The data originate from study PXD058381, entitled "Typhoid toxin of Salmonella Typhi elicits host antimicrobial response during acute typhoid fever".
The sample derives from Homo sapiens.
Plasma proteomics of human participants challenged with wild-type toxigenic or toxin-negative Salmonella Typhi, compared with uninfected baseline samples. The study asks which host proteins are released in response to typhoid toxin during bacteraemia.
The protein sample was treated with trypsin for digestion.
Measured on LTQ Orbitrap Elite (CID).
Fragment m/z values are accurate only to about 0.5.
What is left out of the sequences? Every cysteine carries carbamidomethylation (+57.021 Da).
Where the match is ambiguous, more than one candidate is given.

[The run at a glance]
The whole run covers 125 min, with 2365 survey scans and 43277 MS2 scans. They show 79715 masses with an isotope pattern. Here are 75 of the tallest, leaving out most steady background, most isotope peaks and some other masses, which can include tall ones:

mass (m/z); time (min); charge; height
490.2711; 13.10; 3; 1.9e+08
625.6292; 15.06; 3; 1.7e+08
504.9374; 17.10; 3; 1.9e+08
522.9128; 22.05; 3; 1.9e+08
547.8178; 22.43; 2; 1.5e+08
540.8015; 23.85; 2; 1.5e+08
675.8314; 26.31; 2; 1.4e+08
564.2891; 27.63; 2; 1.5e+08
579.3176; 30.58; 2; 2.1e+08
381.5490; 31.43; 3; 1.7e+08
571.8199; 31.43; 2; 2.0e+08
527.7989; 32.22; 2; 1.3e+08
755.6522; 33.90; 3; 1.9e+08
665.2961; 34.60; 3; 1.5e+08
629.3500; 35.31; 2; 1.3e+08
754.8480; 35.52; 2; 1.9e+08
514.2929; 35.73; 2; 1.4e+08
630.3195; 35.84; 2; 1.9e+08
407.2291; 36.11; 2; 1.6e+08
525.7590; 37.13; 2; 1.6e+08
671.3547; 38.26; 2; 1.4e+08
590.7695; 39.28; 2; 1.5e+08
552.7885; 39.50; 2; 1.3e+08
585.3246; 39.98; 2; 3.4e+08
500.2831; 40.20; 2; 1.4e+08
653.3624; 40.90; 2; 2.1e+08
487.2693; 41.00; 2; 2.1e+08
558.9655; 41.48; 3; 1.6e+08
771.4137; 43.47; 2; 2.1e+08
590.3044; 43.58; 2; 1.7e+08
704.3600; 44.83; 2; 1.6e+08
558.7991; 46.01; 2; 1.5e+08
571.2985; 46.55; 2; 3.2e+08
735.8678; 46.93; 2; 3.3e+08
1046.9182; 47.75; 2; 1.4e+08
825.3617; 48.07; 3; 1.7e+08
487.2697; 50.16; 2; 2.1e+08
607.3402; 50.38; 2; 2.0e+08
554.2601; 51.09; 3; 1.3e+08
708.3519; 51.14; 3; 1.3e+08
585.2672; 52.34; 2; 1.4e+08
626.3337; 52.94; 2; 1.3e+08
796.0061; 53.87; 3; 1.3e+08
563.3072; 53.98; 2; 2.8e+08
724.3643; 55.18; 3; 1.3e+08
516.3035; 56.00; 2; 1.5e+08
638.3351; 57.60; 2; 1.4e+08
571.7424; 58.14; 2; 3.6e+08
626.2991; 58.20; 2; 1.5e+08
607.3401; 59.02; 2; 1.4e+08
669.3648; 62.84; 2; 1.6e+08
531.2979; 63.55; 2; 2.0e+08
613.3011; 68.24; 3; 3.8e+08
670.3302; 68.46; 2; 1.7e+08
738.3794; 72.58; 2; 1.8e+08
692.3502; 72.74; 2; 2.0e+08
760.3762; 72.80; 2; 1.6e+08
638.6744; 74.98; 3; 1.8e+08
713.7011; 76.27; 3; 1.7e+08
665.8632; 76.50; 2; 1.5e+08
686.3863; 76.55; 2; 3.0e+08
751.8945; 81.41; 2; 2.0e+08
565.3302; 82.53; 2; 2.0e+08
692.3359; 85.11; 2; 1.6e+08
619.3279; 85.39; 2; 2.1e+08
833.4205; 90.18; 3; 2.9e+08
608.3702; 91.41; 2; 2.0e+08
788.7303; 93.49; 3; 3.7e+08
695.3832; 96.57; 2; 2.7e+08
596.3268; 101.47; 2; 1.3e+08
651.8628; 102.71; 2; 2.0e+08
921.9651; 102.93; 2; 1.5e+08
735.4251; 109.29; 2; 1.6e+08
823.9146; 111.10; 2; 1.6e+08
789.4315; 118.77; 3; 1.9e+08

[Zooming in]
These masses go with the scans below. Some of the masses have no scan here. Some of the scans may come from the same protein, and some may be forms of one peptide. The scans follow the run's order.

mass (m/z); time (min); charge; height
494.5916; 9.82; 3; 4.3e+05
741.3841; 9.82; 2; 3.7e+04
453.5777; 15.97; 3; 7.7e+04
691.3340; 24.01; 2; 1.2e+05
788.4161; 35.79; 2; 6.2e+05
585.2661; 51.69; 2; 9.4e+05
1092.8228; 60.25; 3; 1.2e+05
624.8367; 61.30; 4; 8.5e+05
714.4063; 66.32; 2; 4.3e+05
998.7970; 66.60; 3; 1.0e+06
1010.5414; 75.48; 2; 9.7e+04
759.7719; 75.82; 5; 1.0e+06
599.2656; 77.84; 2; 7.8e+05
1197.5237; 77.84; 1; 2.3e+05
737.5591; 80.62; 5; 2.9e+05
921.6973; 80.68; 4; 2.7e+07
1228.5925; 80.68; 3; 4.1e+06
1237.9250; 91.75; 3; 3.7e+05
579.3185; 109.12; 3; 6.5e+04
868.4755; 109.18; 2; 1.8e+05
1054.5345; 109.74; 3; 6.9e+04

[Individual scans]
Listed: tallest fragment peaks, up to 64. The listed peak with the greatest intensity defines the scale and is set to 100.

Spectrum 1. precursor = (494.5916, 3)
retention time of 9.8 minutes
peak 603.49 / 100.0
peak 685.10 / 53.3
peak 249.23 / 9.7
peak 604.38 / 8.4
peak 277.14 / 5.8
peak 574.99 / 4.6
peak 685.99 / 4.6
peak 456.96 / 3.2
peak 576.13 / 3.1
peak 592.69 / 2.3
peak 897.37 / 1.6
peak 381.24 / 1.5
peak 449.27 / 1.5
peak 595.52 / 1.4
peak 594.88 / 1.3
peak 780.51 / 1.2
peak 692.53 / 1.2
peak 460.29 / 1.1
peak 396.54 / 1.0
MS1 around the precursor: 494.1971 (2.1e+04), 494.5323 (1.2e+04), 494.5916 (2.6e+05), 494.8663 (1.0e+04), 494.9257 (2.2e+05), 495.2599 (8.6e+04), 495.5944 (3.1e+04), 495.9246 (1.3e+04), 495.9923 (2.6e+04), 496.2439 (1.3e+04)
Explained peaks:
574.99 → y_10 2+
685.10 → y_12 2+
456.96 → y_12 3+
277.14 → b_2
249.23 → a_2
603.49 → y_5 or y_11 2+
Candidates, best first: {"IYGNQDTSSQLKK": "very high"}
From: Inter-alpha-trypsin inhibitor heavy chain H2 (ITIH2, P19823)

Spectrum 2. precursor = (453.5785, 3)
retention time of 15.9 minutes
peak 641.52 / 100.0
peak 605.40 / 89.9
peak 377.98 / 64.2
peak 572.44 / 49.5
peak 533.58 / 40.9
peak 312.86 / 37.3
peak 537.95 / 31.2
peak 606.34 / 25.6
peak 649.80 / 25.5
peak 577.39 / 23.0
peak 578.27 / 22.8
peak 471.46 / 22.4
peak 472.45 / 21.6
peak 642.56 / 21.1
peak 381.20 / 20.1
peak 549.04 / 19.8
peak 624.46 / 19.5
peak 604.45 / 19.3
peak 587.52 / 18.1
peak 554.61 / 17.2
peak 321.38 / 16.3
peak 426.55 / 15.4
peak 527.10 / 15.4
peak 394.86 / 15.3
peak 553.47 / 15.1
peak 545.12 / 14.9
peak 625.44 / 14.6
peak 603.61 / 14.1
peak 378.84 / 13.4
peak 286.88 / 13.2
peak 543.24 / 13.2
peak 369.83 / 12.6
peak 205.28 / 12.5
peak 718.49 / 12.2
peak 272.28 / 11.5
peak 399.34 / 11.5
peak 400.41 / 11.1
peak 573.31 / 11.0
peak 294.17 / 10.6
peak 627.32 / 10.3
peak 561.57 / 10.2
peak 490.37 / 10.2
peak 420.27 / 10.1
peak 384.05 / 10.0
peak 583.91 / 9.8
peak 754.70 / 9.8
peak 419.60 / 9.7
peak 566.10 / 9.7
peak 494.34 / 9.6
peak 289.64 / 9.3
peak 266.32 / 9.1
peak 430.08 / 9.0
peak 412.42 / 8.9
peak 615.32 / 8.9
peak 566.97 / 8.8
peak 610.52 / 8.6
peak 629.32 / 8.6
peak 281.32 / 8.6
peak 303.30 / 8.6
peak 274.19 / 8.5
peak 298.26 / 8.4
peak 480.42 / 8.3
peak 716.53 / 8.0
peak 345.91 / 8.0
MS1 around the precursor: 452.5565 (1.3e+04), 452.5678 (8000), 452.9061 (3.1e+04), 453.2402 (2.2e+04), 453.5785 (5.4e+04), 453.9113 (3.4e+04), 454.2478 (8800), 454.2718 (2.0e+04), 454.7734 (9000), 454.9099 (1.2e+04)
Explained peaks:
490.37 → y_4
605.40 → y_5
718.49 → y_6
641.52 → b_6
321.38 → b_6 2+
377.98 → b_7 2+
606.34 → y_5 M+1
642.56 → b_6 M+1
Candidates, best first: {"QETGKPLDETLK": "low"}
From: Annexin A1 (ANXA1, P04083), if the peptide is right

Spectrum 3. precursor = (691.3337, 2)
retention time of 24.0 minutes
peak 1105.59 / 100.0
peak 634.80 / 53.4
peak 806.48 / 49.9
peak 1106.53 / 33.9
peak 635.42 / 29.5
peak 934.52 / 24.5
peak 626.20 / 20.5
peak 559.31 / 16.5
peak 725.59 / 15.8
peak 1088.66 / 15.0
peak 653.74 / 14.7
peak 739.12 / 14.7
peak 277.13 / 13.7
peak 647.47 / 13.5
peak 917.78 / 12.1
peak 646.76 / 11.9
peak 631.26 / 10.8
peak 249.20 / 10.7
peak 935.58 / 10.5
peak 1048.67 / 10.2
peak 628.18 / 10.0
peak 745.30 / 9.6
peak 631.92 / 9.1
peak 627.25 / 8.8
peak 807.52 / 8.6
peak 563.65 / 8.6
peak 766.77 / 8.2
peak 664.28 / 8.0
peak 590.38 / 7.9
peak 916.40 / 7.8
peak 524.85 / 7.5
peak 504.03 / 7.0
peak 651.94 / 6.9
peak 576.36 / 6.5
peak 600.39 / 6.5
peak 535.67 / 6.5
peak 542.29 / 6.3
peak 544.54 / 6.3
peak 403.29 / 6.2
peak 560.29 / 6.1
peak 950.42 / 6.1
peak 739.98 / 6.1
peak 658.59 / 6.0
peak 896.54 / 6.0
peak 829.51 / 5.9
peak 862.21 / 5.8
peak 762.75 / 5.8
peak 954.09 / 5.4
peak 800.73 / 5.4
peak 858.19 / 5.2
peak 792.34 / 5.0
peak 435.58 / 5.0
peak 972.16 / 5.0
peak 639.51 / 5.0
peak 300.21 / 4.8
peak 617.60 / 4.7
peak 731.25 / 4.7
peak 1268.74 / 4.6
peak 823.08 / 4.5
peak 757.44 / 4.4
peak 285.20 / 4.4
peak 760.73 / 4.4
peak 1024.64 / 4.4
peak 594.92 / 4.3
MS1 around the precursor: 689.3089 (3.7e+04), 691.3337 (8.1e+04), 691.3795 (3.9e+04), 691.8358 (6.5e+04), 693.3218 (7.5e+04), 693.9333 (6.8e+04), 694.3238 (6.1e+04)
Against scan 1, the neutral mass is about 100.10 Da lighter. Recurring here: that scan's b_2. Moved by the same mass, divided by the ion's charge: scan 1's y_10 2+ to 524.85 (y_9 2+ here), y_12 2+ to 634.80 (y_11 2+ here).
Explained peaks:
590.38 → y_5
806.48 → y_7
934.52 → y_8
1048.67 → y_9
524.85 → y_9 2+
1105.59 → y_10
1268.74 → y_11
634.80 → y_11 2+
277.13 → b_2
576.36 → b_5
792.34 → b_7
916.40 → y_8-H2O
559.31 → b_5-NH3
249.20 → a_2
560.29 → b_5-NH3 M+1
807.52 → y_7 M+1
935.58 → y_8 M+1
1106.53 → y_10 M+1
Candidates, best first: {"IYGNQDTSS[Formyl]QLK": "low", "IYGNQDTS[Formyl]SQLK": "very low"}
The doubt is over which residue is modified.
From: Inter-alpha-trypsin inhibitor heavy chain H2 (ITIH2, P19823)

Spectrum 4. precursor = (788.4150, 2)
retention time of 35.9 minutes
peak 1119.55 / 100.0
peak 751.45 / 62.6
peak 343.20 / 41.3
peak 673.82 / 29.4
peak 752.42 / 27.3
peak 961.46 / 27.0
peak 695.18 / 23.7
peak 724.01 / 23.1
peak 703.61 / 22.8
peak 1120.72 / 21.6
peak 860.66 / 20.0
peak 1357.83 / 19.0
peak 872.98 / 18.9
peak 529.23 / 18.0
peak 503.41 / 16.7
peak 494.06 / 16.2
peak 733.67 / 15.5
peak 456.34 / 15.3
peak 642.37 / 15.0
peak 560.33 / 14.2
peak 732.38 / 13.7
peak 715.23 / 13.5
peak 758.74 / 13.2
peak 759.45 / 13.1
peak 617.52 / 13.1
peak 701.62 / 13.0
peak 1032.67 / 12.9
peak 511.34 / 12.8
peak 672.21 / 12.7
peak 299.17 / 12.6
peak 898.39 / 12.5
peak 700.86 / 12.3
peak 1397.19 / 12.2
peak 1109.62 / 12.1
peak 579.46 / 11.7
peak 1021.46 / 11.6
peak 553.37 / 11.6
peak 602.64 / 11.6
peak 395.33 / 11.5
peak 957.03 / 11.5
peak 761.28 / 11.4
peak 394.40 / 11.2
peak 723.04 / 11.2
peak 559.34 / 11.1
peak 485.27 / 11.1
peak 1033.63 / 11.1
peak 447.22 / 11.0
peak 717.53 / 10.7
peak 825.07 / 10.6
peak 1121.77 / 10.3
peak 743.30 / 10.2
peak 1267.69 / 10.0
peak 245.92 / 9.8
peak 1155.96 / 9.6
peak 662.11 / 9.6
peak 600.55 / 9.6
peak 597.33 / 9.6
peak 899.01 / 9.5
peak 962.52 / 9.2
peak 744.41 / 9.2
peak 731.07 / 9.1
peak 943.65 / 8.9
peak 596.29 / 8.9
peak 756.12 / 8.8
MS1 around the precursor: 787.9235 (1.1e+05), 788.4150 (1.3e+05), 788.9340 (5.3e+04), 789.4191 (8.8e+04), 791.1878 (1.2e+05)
Explained peaks:
503.41 → y_5
732.38 → y_7
860.66 → y_8
961.46 → y_9
1032.67 → y_10
1119.55 → y_11
560.33 → y_11 2+
731.07 → y_14 2+
343.20 → b_3
456.34 → b_4
1357.83 → b_13
485.27 → y_5-H2O
596.29 → b_6-H2O
597.33 → b_6-NH3
962.52 → y_9 M+1
1120.72 → y_11 M+1
Candidates, best first: {"NDLISATKTQVADAK at M+1": "moderate", "NDLISATKTQ[Deamidated]VADAK": "very low", "N[Deamidated]DLISATKTQVADAK": "very low"}
From: Inter-alpha-trypsin inhibitor heavy chain H2 (ITIH2, P19823)

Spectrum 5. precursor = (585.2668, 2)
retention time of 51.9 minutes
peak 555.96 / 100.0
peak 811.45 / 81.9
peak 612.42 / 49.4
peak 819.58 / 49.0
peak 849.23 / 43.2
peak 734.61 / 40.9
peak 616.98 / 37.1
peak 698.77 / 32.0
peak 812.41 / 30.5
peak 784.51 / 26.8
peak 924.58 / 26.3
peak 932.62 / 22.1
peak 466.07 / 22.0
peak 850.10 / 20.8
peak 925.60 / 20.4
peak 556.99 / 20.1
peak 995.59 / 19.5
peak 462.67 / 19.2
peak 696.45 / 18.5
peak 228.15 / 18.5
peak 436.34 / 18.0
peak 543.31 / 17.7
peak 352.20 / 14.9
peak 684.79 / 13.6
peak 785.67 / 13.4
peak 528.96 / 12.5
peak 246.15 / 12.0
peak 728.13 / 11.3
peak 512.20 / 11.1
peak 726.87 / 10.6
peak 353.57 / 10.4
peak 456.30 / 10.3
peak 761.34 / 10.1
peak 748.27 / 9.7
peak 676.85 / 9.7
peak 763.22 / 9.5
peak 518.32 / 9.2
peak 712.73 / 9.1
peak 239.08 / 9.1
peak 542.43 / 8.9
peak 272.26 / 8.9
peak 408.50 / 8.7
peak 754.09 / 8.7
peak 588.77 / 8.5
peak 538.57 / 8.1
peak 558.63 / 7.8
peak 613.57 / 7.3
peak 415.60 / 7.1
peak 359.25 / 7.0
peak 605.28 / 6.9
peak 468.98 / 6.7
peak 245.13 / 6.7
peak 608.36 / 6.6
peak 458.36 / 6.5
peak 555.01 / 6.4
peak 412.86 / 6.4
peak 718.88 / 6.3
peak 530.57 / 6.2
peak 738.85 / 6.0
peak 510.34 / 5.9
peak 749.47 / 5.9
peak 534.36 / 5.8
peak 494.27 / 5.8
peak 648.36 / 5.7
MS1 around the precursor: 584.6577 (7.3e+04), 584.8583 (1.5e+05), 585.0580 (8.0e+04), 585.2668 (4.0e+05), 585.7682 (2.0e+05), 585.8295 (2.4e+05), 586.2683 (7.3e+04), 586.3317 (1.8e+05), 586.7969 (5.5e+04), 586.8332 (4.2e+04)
Explained peaks:
436.34 → y_3
696.45 → y_5
811.45 → y_6
924.58 → y_7
246.15 → b_3
359.25 → b_4
605.28 → b_6
734.61 → b_7
228.15 → b_3-H2O
456.30 → b_5-H2O
995.59 → y_8 or b_9
812.41 → y_6 M+1
Candidates, best first: {"SSALDMENFR": "very high"}
From: Inter-alpha-trypsin inhibitor heavy chain H2 (ITIH2, P19823)

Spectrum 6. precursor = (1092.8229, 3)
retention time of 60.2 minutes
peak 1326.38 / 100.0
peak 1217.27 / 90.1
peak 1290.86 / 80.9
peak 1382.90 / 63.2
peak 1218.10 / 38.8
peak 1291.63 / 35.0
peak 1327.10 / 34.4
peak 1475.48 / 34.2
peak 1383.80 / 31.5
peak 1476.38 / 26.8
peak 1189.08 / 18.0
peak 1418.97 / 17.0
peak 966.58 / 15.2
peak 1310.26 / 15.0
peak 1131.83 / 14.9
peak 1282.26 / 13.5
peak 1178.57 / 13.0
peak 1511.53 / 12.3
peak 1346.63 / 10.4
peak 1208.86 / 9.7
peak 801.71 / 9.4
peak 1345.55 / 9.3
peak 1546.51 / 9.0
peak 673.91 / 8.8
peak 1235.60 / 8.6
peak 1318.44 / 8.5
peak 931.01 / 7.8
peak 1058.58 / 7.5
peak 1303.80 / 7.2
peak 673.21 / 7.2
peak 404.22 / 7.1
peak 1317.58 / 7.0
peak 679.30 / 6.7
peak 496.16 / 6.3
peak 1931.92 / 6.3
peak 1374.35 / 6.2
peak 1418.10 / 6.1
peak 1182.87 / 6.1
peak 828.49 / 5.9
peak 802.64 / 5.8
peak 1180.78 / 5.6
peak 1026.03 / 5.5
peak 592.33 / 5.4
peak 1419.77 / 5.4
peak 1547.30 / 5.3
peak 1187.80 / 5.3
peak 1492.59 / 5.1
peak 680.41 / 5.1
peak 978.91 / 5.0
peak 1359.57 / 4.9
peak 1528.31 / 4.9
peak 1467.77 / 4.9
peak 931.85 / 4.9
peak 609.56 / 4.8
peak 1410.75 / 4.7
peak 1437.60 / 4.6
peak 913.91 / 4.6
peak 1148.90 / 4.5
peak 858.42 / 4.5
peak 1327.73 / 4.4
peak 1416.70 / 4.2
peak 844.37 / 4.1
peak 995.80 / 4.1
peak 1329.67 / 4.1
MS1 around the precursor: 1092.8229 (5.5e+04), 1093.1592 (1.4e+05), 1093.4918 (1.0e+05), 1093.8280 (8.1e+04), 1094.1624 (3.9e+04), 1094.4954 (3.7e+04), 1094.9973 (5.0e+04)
Explained peaks:
404.22 → y_3
1345.55 → y_13
801.71 → y_15 2+
931.01 → y_17 2+
1131.83 → y_20 2+
1217.27 → y_22 2+
1290.86 → y_23 2+
1326.38 → y_24 2+
1382.90 → y_25 2+
1418.10 → y_26 2+
1475.48 → y_27 2+
1546.51 → y_29 2+
844.37 → b_9
1416.70 → b_14
1931.92 → b_18
966.58 → b_18 2+
1187.80 → b_23 2+
496.16 → b_6-NH3
679.30 → b_8-H2O
1178.57 → b_23-H2O 2+
Candidates, best first: {"GQAANALAFGNSWQEETRPGCGATEPGDCPK": "very high"}
From: IgGFc-binding protein (FCGBP, Q9Y6R7)

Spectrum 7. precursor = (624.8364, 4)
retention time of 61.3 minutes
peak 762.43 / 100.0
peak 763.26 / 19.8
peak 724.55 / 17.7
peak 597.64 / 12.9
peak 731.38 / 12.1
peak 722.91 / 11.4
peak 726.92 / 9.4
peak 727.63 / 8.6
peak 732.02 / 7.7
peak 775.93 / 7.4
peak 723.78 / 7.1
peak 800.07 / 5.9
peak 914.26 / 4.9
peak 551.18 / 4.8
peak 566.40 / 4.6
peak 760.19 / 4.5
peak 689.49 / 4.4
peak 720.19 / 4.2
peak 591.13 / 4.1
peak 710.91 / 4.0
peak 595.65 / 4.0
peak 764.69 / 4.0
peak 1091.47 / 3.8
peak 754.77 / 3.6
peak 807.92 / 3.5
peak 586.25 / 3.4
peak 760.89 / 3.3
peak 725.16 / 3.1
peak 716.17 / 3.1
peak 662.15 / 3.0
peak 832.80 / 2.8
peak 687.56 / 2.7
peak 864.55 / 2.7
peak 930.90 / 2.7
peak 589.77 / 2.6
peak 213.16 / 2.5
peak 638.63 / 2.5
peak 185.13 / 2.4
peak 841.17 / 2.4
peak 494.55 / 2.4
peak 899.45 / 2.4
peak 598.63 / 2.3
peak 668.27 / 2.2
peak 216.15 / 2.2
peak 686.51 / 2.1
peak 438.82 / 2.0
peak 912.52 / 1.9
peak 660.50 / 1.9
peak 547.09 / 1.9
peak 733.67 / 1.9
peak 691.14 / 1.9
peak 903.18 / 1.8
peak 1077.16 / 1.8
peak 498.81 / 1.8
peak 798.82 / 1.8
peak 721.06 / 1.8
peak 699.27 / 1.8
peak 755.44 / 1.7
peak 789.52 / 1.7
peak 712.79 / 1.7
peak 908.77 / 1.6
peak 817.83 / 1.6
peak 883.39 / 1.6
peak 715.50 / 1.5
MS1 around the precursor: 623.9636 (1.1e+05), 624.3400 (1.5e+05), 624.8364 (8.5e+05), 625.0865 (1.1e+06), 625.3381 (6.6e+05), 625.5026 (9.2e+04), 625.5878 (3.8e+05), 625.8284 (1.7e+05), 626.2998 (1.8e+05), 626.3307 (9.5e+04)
Explained peaks: none
Candidates, best first: no confident match

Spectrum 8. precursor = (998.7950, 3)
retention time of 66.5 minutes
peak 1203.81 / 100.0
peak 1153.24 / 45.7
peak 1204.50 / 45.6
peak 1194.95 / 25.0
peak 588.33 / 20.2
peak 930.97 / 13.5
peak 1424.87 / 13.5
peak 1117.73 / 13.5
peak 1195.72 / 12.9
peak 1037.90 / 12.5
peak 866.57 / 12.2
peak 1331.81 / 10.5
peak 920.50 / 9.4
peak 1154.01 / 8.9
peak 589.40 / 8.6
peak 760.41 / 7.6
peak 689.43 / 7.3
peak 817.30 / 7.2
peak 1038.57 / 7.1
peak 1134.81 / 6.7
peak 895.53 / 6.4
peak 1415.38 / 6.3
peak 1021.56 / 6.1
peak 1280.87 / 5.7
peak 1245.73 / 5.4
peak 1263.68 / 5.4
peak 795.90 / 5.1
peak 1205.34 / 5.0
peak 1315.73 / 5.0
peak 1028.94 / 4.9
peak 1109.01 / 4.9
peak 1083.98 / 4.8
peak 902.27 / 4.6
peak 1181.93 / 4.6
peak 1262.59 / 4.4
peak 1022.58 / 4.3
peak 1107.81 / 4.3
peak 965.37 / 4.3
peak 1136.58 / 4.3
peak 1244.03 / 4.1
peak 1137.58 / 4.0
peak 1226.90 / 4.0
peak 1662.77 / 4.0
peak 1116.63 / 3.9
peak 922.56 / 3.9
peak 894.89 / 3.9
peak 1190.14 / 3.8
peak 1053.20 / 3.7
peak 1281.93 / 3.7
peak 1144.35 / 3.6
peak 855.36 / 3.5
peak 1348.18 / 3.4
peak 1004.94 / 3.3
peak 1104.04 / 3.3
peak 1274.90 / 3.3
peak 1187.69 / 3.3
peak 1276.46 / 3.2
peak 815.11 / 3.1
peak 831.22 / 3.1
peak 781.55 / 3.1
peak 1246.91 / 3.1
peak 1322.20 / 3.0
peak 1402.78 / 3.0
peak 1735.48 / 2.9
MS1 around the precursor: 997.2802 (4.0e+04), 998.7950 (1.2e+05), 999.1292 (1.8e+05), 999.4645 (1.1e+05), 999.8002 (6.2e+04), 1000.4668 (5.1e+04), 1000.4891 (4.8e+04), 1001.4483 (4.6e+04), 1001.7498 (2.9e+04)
Explained peaks:
588.33 → y_5
689.43 → y_6
920.50 → y_8
1021.56 → y_9
1262.59 → y_12
795.90 → b_13 2+
895.53 → b_16 2+
930.97 → b_17 2+
1037.90 → b_19 2+
1153.24 → b_21 2+
1203.81 → b_22 2+
1331.81 → b_25 2+
1424.87 → b_26 2+
1116.63 → y_10-H2O
1187.69 → y_11-H2O
1245.73 → y_12-NH3
1315.73 → y_13-H2O
1194.95 → b_22-H2O 2+
1117.73 → y_10-NH3 or b_20 2+
589.40 → y_5 M+1
1022.58 → y_9 M+1
1246.91 → y_12-NH3 M+1
Candidates, best first: {"VQN[Deamidated]HCQEPYYQAAAAGALTCATPGTWK": "very low", "VQNHCQEPYYQ[Deamidated]AAAAGALTCATPGTWK": "very low", "VQNHCQ[Deamidated]EPYYQAAAAGALTCATPGTWK": "very low", "VQ[Deamidated]NHCQEPYYQAAAAGALTCATPGTWK": "very low"}
The doubt is over which residue is modified.
From: Complement C1r subcomponent-like protein (C1RL, Q9NZP8)

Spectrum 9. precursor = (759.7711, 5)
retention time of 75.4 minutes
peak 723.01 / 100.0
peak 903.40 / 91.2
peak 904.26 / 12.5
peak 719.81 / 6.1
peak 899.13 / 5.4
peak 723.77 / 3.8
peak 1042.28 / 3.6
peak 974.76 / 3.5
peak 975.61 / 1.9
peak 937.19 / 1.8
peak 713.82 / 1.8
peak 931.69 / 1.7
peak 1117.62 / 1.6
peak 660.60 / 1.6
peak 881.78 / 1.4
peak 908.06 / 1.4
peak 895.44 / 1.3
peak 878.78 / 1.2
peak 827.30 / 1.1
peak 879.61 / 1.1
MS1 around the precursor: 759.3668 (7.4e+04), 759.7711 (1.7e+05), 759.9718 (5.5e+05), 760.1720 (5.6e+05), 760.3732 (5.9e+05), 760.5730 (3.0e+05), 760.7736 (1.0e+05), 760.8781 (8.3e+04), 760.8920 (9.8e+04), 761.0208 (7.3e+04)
Explained peaks:
903.40 → y_8
904.26 → y_8 M+1
Candidates, best first: {"ISSDLDGHPVPKQAFTDVATGSLGQGLGAACGM[Oxidation]AYTGK at M+1": "low"}
From: Transketolase (TKT, P29401), if the peptide is right

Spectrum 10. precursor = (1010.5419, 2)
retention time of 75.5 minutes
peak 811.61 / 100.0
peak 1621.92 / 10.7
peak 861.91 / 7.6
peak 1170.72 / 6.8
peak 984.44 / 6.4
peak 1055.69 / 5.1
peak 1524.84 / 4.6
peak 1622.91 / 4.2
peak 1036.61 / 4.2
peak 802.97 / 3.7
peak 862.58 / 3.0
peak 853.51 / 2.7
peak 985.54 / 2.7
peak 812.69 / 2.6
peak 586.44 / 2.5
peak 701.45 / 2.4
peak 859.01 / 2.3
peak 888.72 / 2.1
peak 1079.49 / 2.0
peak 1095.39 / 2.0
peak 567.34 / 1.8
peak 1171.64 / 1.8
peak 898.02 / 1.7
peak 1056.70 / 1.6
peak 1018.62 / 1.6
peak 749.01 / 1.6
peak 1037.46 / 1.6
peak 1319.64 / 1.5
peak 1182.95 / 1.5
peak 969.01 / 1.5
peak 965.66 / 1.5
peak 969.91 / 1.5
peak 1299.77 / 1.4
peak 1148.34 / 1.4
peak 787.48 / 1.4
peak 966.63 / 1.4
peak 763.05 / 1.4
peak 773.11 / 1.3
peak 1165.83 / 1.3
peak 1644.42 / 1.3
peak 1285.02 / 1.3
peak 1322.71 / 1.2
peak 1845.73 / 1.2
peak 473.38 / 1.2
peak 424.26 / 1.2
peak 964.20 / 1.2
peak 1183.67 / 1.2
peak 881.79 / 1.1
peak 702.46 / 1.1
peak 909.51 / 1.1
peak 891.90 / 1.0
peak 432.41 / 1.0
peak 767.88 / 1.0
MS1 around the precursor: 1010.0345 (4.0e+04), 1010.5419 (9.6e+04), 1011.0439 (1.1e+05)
Explained peaks:
473.38 → y_4
586.44 → y_5
701.45 → y_6
1055.69 → y_10
1170.72 → y_11
1524.84 → y_14
1621.92 → y_15
811.61 → y_15 2+
861.91 → y_16 2+
1036.61 → b_10
888.72 → y_17-H2O 2+
702.46 → y_6 M+1
1037.46 → b_10 M+1
1056.70 → y_10 M+1
1171.64 → y_11 M+1
1622.91 → y_15 M+1
Candidates, best first: {"ILATPPQEDAPSVDIANIR": "very high"}
From: Transketolase (TKT, P29401)

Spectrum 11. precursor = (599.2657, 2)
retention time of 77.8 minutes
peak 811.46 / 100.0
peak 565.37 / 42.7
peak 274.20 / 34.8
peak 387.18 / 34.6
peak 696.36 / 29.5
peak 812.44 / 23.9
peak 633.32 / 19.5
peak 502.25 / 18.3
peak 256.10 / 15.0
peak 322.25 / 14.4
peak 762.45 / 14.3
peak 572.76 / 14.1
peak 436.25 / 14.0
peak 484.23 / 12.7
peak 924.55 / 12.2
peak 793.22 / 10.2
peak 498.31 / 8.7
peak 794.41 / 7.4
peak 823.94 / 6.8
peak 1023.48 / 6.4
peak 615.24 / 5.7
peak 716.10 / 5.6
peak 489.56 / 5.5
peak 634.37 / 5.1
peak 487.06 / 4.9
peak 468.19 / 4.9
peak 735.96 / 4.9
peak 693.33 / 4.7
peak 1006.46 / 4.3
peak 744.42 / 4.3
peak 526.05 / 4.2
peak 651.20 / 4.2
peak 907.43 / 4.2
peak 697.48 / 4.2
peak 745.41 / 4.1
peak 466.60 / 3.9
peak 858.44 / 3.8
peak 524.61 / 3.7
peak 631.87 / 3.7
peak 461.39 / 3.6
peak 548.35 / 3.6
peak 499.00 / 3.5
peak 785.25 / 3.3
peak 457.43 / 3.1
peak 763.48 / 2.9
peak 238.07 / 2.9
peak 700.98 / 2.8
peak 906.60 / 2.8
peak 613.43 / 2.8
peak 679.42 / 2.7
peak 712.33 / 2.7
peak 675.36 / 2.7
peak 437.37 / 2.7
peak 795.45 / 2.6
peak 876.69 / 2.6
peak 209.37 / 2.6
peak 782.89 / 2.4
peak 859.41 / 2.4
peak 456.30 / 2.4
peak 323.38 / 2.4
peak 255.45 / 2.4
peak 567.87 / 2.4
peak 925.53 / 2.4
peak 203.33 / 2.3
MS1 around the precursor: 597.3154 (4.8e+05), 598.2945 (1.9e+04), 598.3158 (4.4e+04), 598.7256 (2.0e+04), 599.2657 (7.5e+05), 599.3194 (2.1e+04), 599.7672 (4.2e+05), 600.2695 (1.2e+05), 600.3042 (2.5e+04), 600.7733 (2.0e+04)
Relative to scan 5, this peptide measures about 28.00 Da heavier. Shared peaks include scan 5's y_3, y_5, y_6 and y_7. Moved by the same mass: scan 5's b_3 to 274.20, b_4 to 387.18, b_6 to 633.32, b_7 to 762.45.
Explained peaks:
322.25 → y_2
436.25 → y_3
565.37 → y_4
696.36 → y_5
811.46 → y_6
924.55 → y_7
498.31 → y_8 2+
274.20 → b_3
387.18 → b_4
502.25 → b_5
633.32 → b_6
762.45 → b_7
1023.48 → b_9
548.35 → y_4-NH3
679.42 → y_5-NH3
907.43 → y_7-NH3
256.10 → b_3-H2O
484.23 → b_5-H2O
615.24 → b_6-H2O
744.42 → b_7-H2O
858.44 → b_8-H2O
1006.46 → b_9-NH3
437.37 → y_3 M+1
634.37 → b_6 M+1
697.48 → y_5 M+1
763.48 → b_7 M+1
812.44 → y_6 M+1
925.53 → y_7 M+1
Candidates, best first: {"[Formyl]-SSALDMENFR": "high"}
From: Inter-alpha-trypsin inhibitor heavy chain H2 (ITIH2, P19823)

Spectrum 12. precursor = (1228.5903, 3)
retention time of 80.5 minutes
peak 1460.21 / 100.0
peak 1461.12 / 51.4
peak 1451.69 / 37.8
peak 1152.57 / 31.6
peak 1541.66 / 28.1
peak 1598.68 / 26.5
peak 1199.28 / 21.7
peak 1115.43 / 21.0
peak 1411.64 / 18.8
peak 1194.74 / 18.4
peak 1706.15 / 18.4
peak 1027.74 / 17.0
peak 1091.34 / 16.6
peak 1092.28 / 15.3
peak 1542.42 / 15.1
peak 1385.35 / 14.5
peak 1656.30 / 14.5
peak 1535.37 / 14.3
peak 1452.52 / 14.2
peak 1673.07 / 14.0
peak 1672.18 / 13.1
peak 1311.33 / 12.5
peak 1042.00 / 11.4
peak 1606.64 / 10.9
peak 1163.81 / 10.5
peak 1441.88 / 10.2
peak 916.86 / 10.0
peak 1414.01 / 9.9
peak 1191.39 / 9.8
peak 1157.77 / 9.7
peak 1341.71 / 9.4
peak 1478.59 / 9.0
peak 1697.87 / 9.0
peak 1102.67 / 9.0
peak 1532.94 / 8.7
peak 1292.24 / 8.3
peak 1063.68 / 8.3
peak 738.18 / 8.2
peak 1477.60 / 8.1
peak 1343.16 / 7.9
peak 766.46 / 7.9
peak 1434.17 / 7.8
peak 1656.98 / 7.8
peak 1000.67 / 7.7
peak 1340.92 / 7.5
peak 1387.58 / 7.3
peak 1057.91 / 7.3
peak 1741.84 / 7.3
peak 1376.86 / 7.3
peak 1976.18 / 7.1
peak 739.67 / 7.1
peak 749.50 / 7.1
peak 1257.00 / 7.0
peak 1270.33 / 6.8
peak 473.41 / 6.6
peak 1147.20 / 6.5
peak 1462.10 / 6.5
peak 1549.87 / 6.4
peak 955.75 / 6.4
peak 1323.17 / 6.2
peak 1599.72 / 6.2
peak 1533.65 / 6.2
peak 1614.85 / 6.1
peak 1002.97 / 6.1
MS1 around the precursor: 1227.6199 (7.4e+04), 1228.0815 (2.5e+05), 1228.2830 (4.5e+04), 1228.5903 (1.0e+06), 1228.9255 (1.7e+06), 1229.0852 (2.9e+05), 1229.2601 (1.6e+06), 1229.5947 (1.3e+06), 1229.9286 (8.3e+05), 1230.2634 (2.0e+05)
Explained peaks:
473.41 → y_5
1063.68 → y_11
1340.92 → y_13
1477.60 → y_14
739.67 → y_14 2+
1042.00 → y_19 2+
1091.34 → y_20 2+
1199.28 → y_22 2+
1292.24 → y_24 2+
1411.64 → y_26 2+
1598.68 → y_29 2+
1672.18 → y_30 2+
1157.77 → y_31 3+
766.46 → b_6
1000.67 → b_8
916.86 → b_16 2+
1311.33 → b_22 2+
1441.88 → b_25 2+
1549.87 → b_27 2+
1163.81 → b_20-H2O 2+
1606.64 → b_28 2+ or y_15-H2O
1478.59 → y_14 M+1
Candidates, best first: {"NVQFNYPHTSVTDVTQNNFHNYFGGSEIVVAGK": "very high"}
From: Inter-alpha-trypsin inhibitor heavy chain H2 (ITIH2, P19823)

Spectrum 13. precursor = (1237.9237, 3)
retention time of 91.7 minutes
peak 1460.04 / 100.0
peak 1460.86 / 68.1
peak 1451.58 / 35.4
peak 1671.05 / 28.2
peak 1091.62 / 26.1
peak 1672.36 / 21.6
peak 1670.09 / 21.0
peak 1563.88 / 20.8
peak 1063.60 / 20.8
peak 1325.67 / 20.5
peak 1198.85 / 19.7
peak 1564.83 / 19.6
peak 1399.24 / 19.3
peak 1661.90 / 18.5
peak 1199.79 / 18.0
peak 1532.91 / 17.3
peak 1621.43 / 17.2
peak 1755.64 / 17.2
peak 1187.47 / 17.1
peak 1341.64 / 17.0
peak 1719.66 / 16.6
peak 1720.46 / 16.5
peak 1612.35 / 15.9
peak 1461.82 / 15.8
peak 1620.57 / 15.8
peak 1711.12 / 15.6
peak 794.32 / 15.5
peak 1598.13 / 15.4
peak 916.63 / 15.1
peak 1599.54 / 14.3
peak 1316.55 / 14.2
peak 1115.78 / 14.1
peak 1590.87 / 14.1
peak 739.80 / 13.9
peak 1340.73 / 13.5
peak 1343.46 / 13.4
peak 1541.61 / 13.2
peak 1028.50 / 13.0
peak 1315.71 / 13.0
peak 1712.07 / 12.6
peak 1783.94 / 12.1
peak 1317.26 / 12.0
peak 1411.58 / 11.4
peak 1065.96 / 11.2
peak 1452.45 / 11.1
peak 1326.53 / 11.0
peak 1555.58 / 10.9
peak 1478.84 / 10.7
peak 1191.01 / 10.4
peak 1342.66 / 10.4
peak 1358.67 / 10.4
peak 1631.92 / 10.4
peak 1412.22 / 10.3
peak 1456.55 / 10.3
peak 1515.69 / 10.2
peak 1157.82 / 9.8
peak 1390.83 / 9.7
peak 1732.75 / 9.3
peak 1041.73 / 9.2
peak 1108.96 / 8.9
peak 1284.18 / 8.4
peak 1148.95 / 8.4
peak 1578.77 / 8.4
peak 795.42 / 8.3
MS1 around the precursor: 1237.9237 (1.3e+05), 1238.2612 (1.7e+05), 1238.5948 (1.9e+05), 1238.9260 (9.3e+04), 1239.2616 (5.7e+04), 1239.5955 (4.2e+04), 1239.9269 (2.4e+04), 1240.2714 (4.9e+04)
Relative to scan 12, this peptide measures about 28.00 Da heavier. Recurring here: scan 12's y_11, y_13, y_19 2+, y_26 2+ and y_31 3+. Shifted by that mass, divided by the ion's charge: that scan's b_6 to 794.32, b_8 to 1028.50, b_27 2+ to 1563.88.
Explained peaks:
916.63 → y_10
1063.60 → y_11
1340.73 → y_13
1041.73 → y_19 2+
1148.95 → y_21 2+
1411.58 → y_26 2+
1460.04 → y_27 2+
1541.61 → y_28 2+
1598.13 → y_29 2+
1157.82 → y_31 3+
794.32 → b_6
1028.50 → b_8
1315.71 → b_11
1563.88 → b_27 2+
1620.57 → b_28 2+
1670.09 → b_29 2+
1719.66 → b_30 2+
795.42 → b_6 M+1
Candidates, best first: {"[Formyl]-NVQFNYPHTSVTDVTQNNFHNYFGGSEIVVAGK": "moderate"}
From: Inter-alpha-trypsin inhibitor heavy chain H2 (ITIH2, P19823), if the peptide is right

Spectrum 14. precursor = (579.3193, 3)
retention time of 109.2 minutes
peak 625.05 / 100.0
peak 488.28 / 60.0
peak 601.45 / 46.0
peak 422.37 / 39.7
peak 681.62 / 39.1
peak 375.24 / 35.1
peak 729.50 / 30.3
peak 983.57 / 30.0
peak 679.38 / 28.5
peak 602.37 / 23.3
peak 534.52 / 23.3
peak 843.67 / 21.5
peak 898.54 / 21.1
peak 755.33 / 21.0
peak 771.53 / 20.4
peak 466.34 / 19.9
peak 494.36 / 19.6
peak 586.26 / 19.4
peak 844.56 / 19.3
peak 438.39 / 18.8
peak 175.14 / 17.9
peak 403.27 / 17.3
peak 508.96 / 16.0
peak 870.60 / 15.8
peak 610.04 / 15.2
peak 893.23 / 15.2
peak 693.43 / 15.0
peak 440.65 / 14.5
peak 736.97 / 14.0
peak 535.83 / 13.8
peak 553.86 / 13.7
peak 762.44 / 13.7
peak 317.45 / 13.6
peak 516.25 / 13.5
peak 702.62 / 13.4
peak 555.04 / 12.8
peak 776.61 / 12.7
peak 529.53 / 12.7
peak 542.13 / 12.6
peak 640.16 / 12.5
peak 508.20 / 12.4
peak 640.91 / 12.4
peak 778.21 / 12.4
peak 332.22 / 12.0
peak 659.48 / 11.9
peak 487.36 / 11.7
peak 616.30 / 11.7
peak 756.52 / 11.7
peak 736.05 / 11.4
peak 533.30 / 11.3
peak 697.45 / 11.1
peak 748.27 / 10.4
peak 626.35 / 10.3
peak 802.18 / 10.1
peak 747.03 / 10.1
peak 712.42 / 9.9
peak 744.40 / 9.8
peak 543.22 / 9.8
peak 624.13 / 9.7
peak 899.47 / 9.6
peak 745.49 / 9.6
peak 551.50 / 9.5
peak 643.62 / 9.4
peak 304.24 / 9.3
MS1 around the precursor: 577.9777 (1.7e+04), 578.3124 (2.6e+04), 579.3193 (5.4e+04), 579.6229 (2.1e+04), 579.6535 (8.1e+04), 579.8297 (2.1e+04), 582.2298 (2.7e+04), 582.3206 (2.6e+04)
Explained peaks:
175.14 → y_1
304.24 → y_2
375.24 → y_3
488.28 → y_4
601.45 → y_5
729.50 → y_6
422.37 → y_7 2+
529.53 → y_9 2+
332.22 → b_2
403.27 → b_3
679.38 → b_5
625.05 → b_10 2+
681.62 → b_11 2+
712.42 → y_6-NH3
762.44 → b_6-H2O
438.39 → b_7-H2O 2+
602.37 → y_5 M+1
Candidates, best first: {"LW[Dioxidation]AYLTINQLLAER": "high"}
From: Inter-alpha-trypsin inhibitor heavy chain H2 (ITIH2, P19823)

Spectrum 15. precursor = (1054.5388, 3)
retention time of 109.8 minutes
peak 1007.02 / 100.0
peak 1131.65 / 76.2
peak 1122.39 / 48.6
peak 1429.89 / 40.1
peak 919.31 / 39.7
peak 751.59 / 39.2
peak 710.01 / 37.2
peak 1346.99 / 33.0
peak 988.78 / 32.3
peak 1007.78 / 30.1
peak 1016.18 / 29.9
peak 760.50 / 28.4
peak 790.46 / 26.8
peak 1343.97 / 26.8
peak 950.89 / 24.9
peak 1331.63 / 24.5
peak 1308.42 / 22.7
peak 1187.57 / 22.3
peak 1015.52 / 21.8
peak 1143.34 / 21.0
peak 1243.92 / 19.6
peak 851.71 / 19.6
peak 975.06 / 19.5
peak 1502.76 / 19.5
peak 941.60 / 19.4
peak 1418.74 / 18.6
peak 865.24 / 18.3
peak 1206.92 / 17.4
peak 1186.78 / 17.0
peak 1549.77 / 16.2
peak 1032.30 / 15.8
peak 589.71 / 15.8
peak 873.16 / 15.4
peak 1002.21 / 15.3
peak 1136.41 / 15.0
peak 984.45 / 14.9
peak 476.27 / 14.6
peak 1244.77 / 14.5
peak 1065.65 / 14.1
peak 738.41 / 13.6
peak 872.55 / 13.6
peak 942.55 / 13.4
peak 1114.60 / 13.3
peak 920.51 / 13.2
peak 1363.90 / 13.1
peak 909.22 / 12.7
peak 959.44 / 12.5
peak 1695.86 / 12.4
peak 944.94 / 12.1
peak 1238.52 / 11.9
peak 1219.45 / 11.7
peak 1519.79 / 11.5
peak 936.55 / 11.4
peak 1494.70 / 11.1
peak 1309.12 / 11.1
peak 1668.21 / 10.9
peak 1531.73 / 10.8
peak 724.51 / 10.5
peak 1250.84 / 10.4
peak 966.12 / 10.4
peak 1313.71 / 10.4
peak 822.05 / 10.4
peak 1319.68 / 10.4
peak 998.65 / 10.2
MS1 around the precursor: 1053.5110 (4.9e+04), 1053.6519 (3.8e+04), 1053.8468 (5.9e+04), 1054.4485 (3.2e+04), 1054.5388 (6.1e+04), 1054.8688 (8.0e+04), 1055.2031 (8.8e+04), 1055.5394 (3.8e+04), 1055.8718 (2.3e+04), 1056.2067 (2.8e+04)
Explained peaks:
476.27 → y_4
790.46 → y_7
919.31 → y_8
1032.30 → y_9
1131.65 → y_10
1331.63 → y_12
822.05 → y_15 2+
1346.99 → y_24 2+
1319.68 → b_11
1418.74 → b_12
710.01 → b_12 2+
1519.79 → b_13
760.50 → b_13 2+
959.44 → b_17 2+
1016.18 → b_18 2+
1065.65 → b_19 2+
1122.39 → b_20 2+
1186.78 → b_21 2+
1243.92 → b_22 2+
1308.42 → b_23 2+
1343.97 → b_24 2+
1429.89 → b_26 2+
1494.70 → b_27 2+
1015.52 → y_9-NH3
1114.60 → y_10-NH3
1313.71 → y_12-H2O
1502.76 → b_13-NH3
1007.02 → b_18-H2O 2+
872.55 → y_16 2+ or b_23 3+
Candidates, best first: {"S[Formyl]ILQM[Oxidation]SLDHHIVTPLTSLVIENEAGDER": "very low", "[Formyl]-SILQM[Oxidation]SLDHHIVTPLTSLVIENEAGDER": "very low", "SILQM[Oxidation]S[Formyl]LDHHIVTPLTSLVIENEAGDER": "very low"}
The doubt is over which residue is modified.
From: Inter-alpha-trypsin inhibitor heavy chain H2 (ITIH2, P19823), if the peptide is right

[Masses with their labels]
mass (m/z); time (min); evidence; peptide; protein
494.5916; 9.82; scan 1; IYGNQDTSSQLKK; ITIH2
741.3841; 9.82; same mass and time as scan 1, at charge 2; IYGNQDTSSQLKK; ITIH2
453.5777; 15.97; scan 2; QETGKPLDETLK (uncertain); ANXA1, if the peptide is right
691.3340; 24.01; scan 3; IYGNQDTSS[Formyl]QLK (site uncertain); ITIH2
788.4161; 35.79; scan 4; NDLISATKTQVADAK at M+1 (modification uncertain); ITIH2
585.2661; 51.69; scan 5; SSALDMENFR; ITIH2
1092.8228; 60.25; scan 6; GQAANALAFGNSWQEETRPGCGATEPGDCPK; FCGBP
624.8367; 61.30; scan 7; no label; -
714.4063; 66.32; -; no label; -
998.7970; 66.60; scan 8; VQN[Deamidated]HCQEPYYQAAAAGALTCATPGTWK (site uncertain); C1RL
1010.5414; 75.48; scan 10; ILATPPQEDAPSVDIANIR; TKT
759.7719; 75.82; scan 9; ISSDLDGHPVPKQAFTDVATGSLGQGLGAACGM[Oxidation]AYTGK at M+1 (uncertain); TKT, if the peptide is right
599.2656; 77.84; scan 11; [Formyl]-SSALDMENFR; ITIH2
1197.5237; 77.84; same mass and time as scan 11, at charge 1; [Formyl]-SSALDMENFR; ITIH2
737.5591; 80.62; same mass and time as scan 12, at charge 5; NVQFNYPHTSVTDVTQNNFHNYFGGSEIVVAGK; ITIH2
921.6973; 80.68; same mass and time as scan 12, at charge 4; NVQFNYPHTSVTDVTQNNFHNYFGGSEIVVAGK; ITIH2
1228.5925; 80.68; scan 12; NVQFNYPHTSVTDVTQNNFHNYFGGSEIVVAGK; ITIH2
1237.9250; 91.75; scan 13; [Formyl]-NVQFNYPHTSVTDVTQNNFHNYFGGSEIVVAGK (uncertain); ITIH2, if the peptide is right
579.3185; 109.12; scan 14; LW[Dioxidation]AYLTINQLLAER; ITIH2
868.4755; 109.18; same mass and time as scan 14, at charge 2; LW[Dioxidation]AYLTINQLLAER; ITIH2
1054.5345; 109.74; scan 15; S[Formyl]ILQM[Oxidation]SLDHHIVTPLTSLVIENEAGDER (only a guess); ITIH2, if the peptide is right

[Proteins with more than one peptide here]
- Scans 1, 3, 4, 5, 11, 12 and 14: 6 peptides of Inter-alpha-trypsin inhibitor heavy chain H2 (ITIH2, P19823). These scans cover residues 157-166, 360-374, 476-488, 500-532 and 583-596 of its 946 residues. Scans 13 and 15 may belong here too.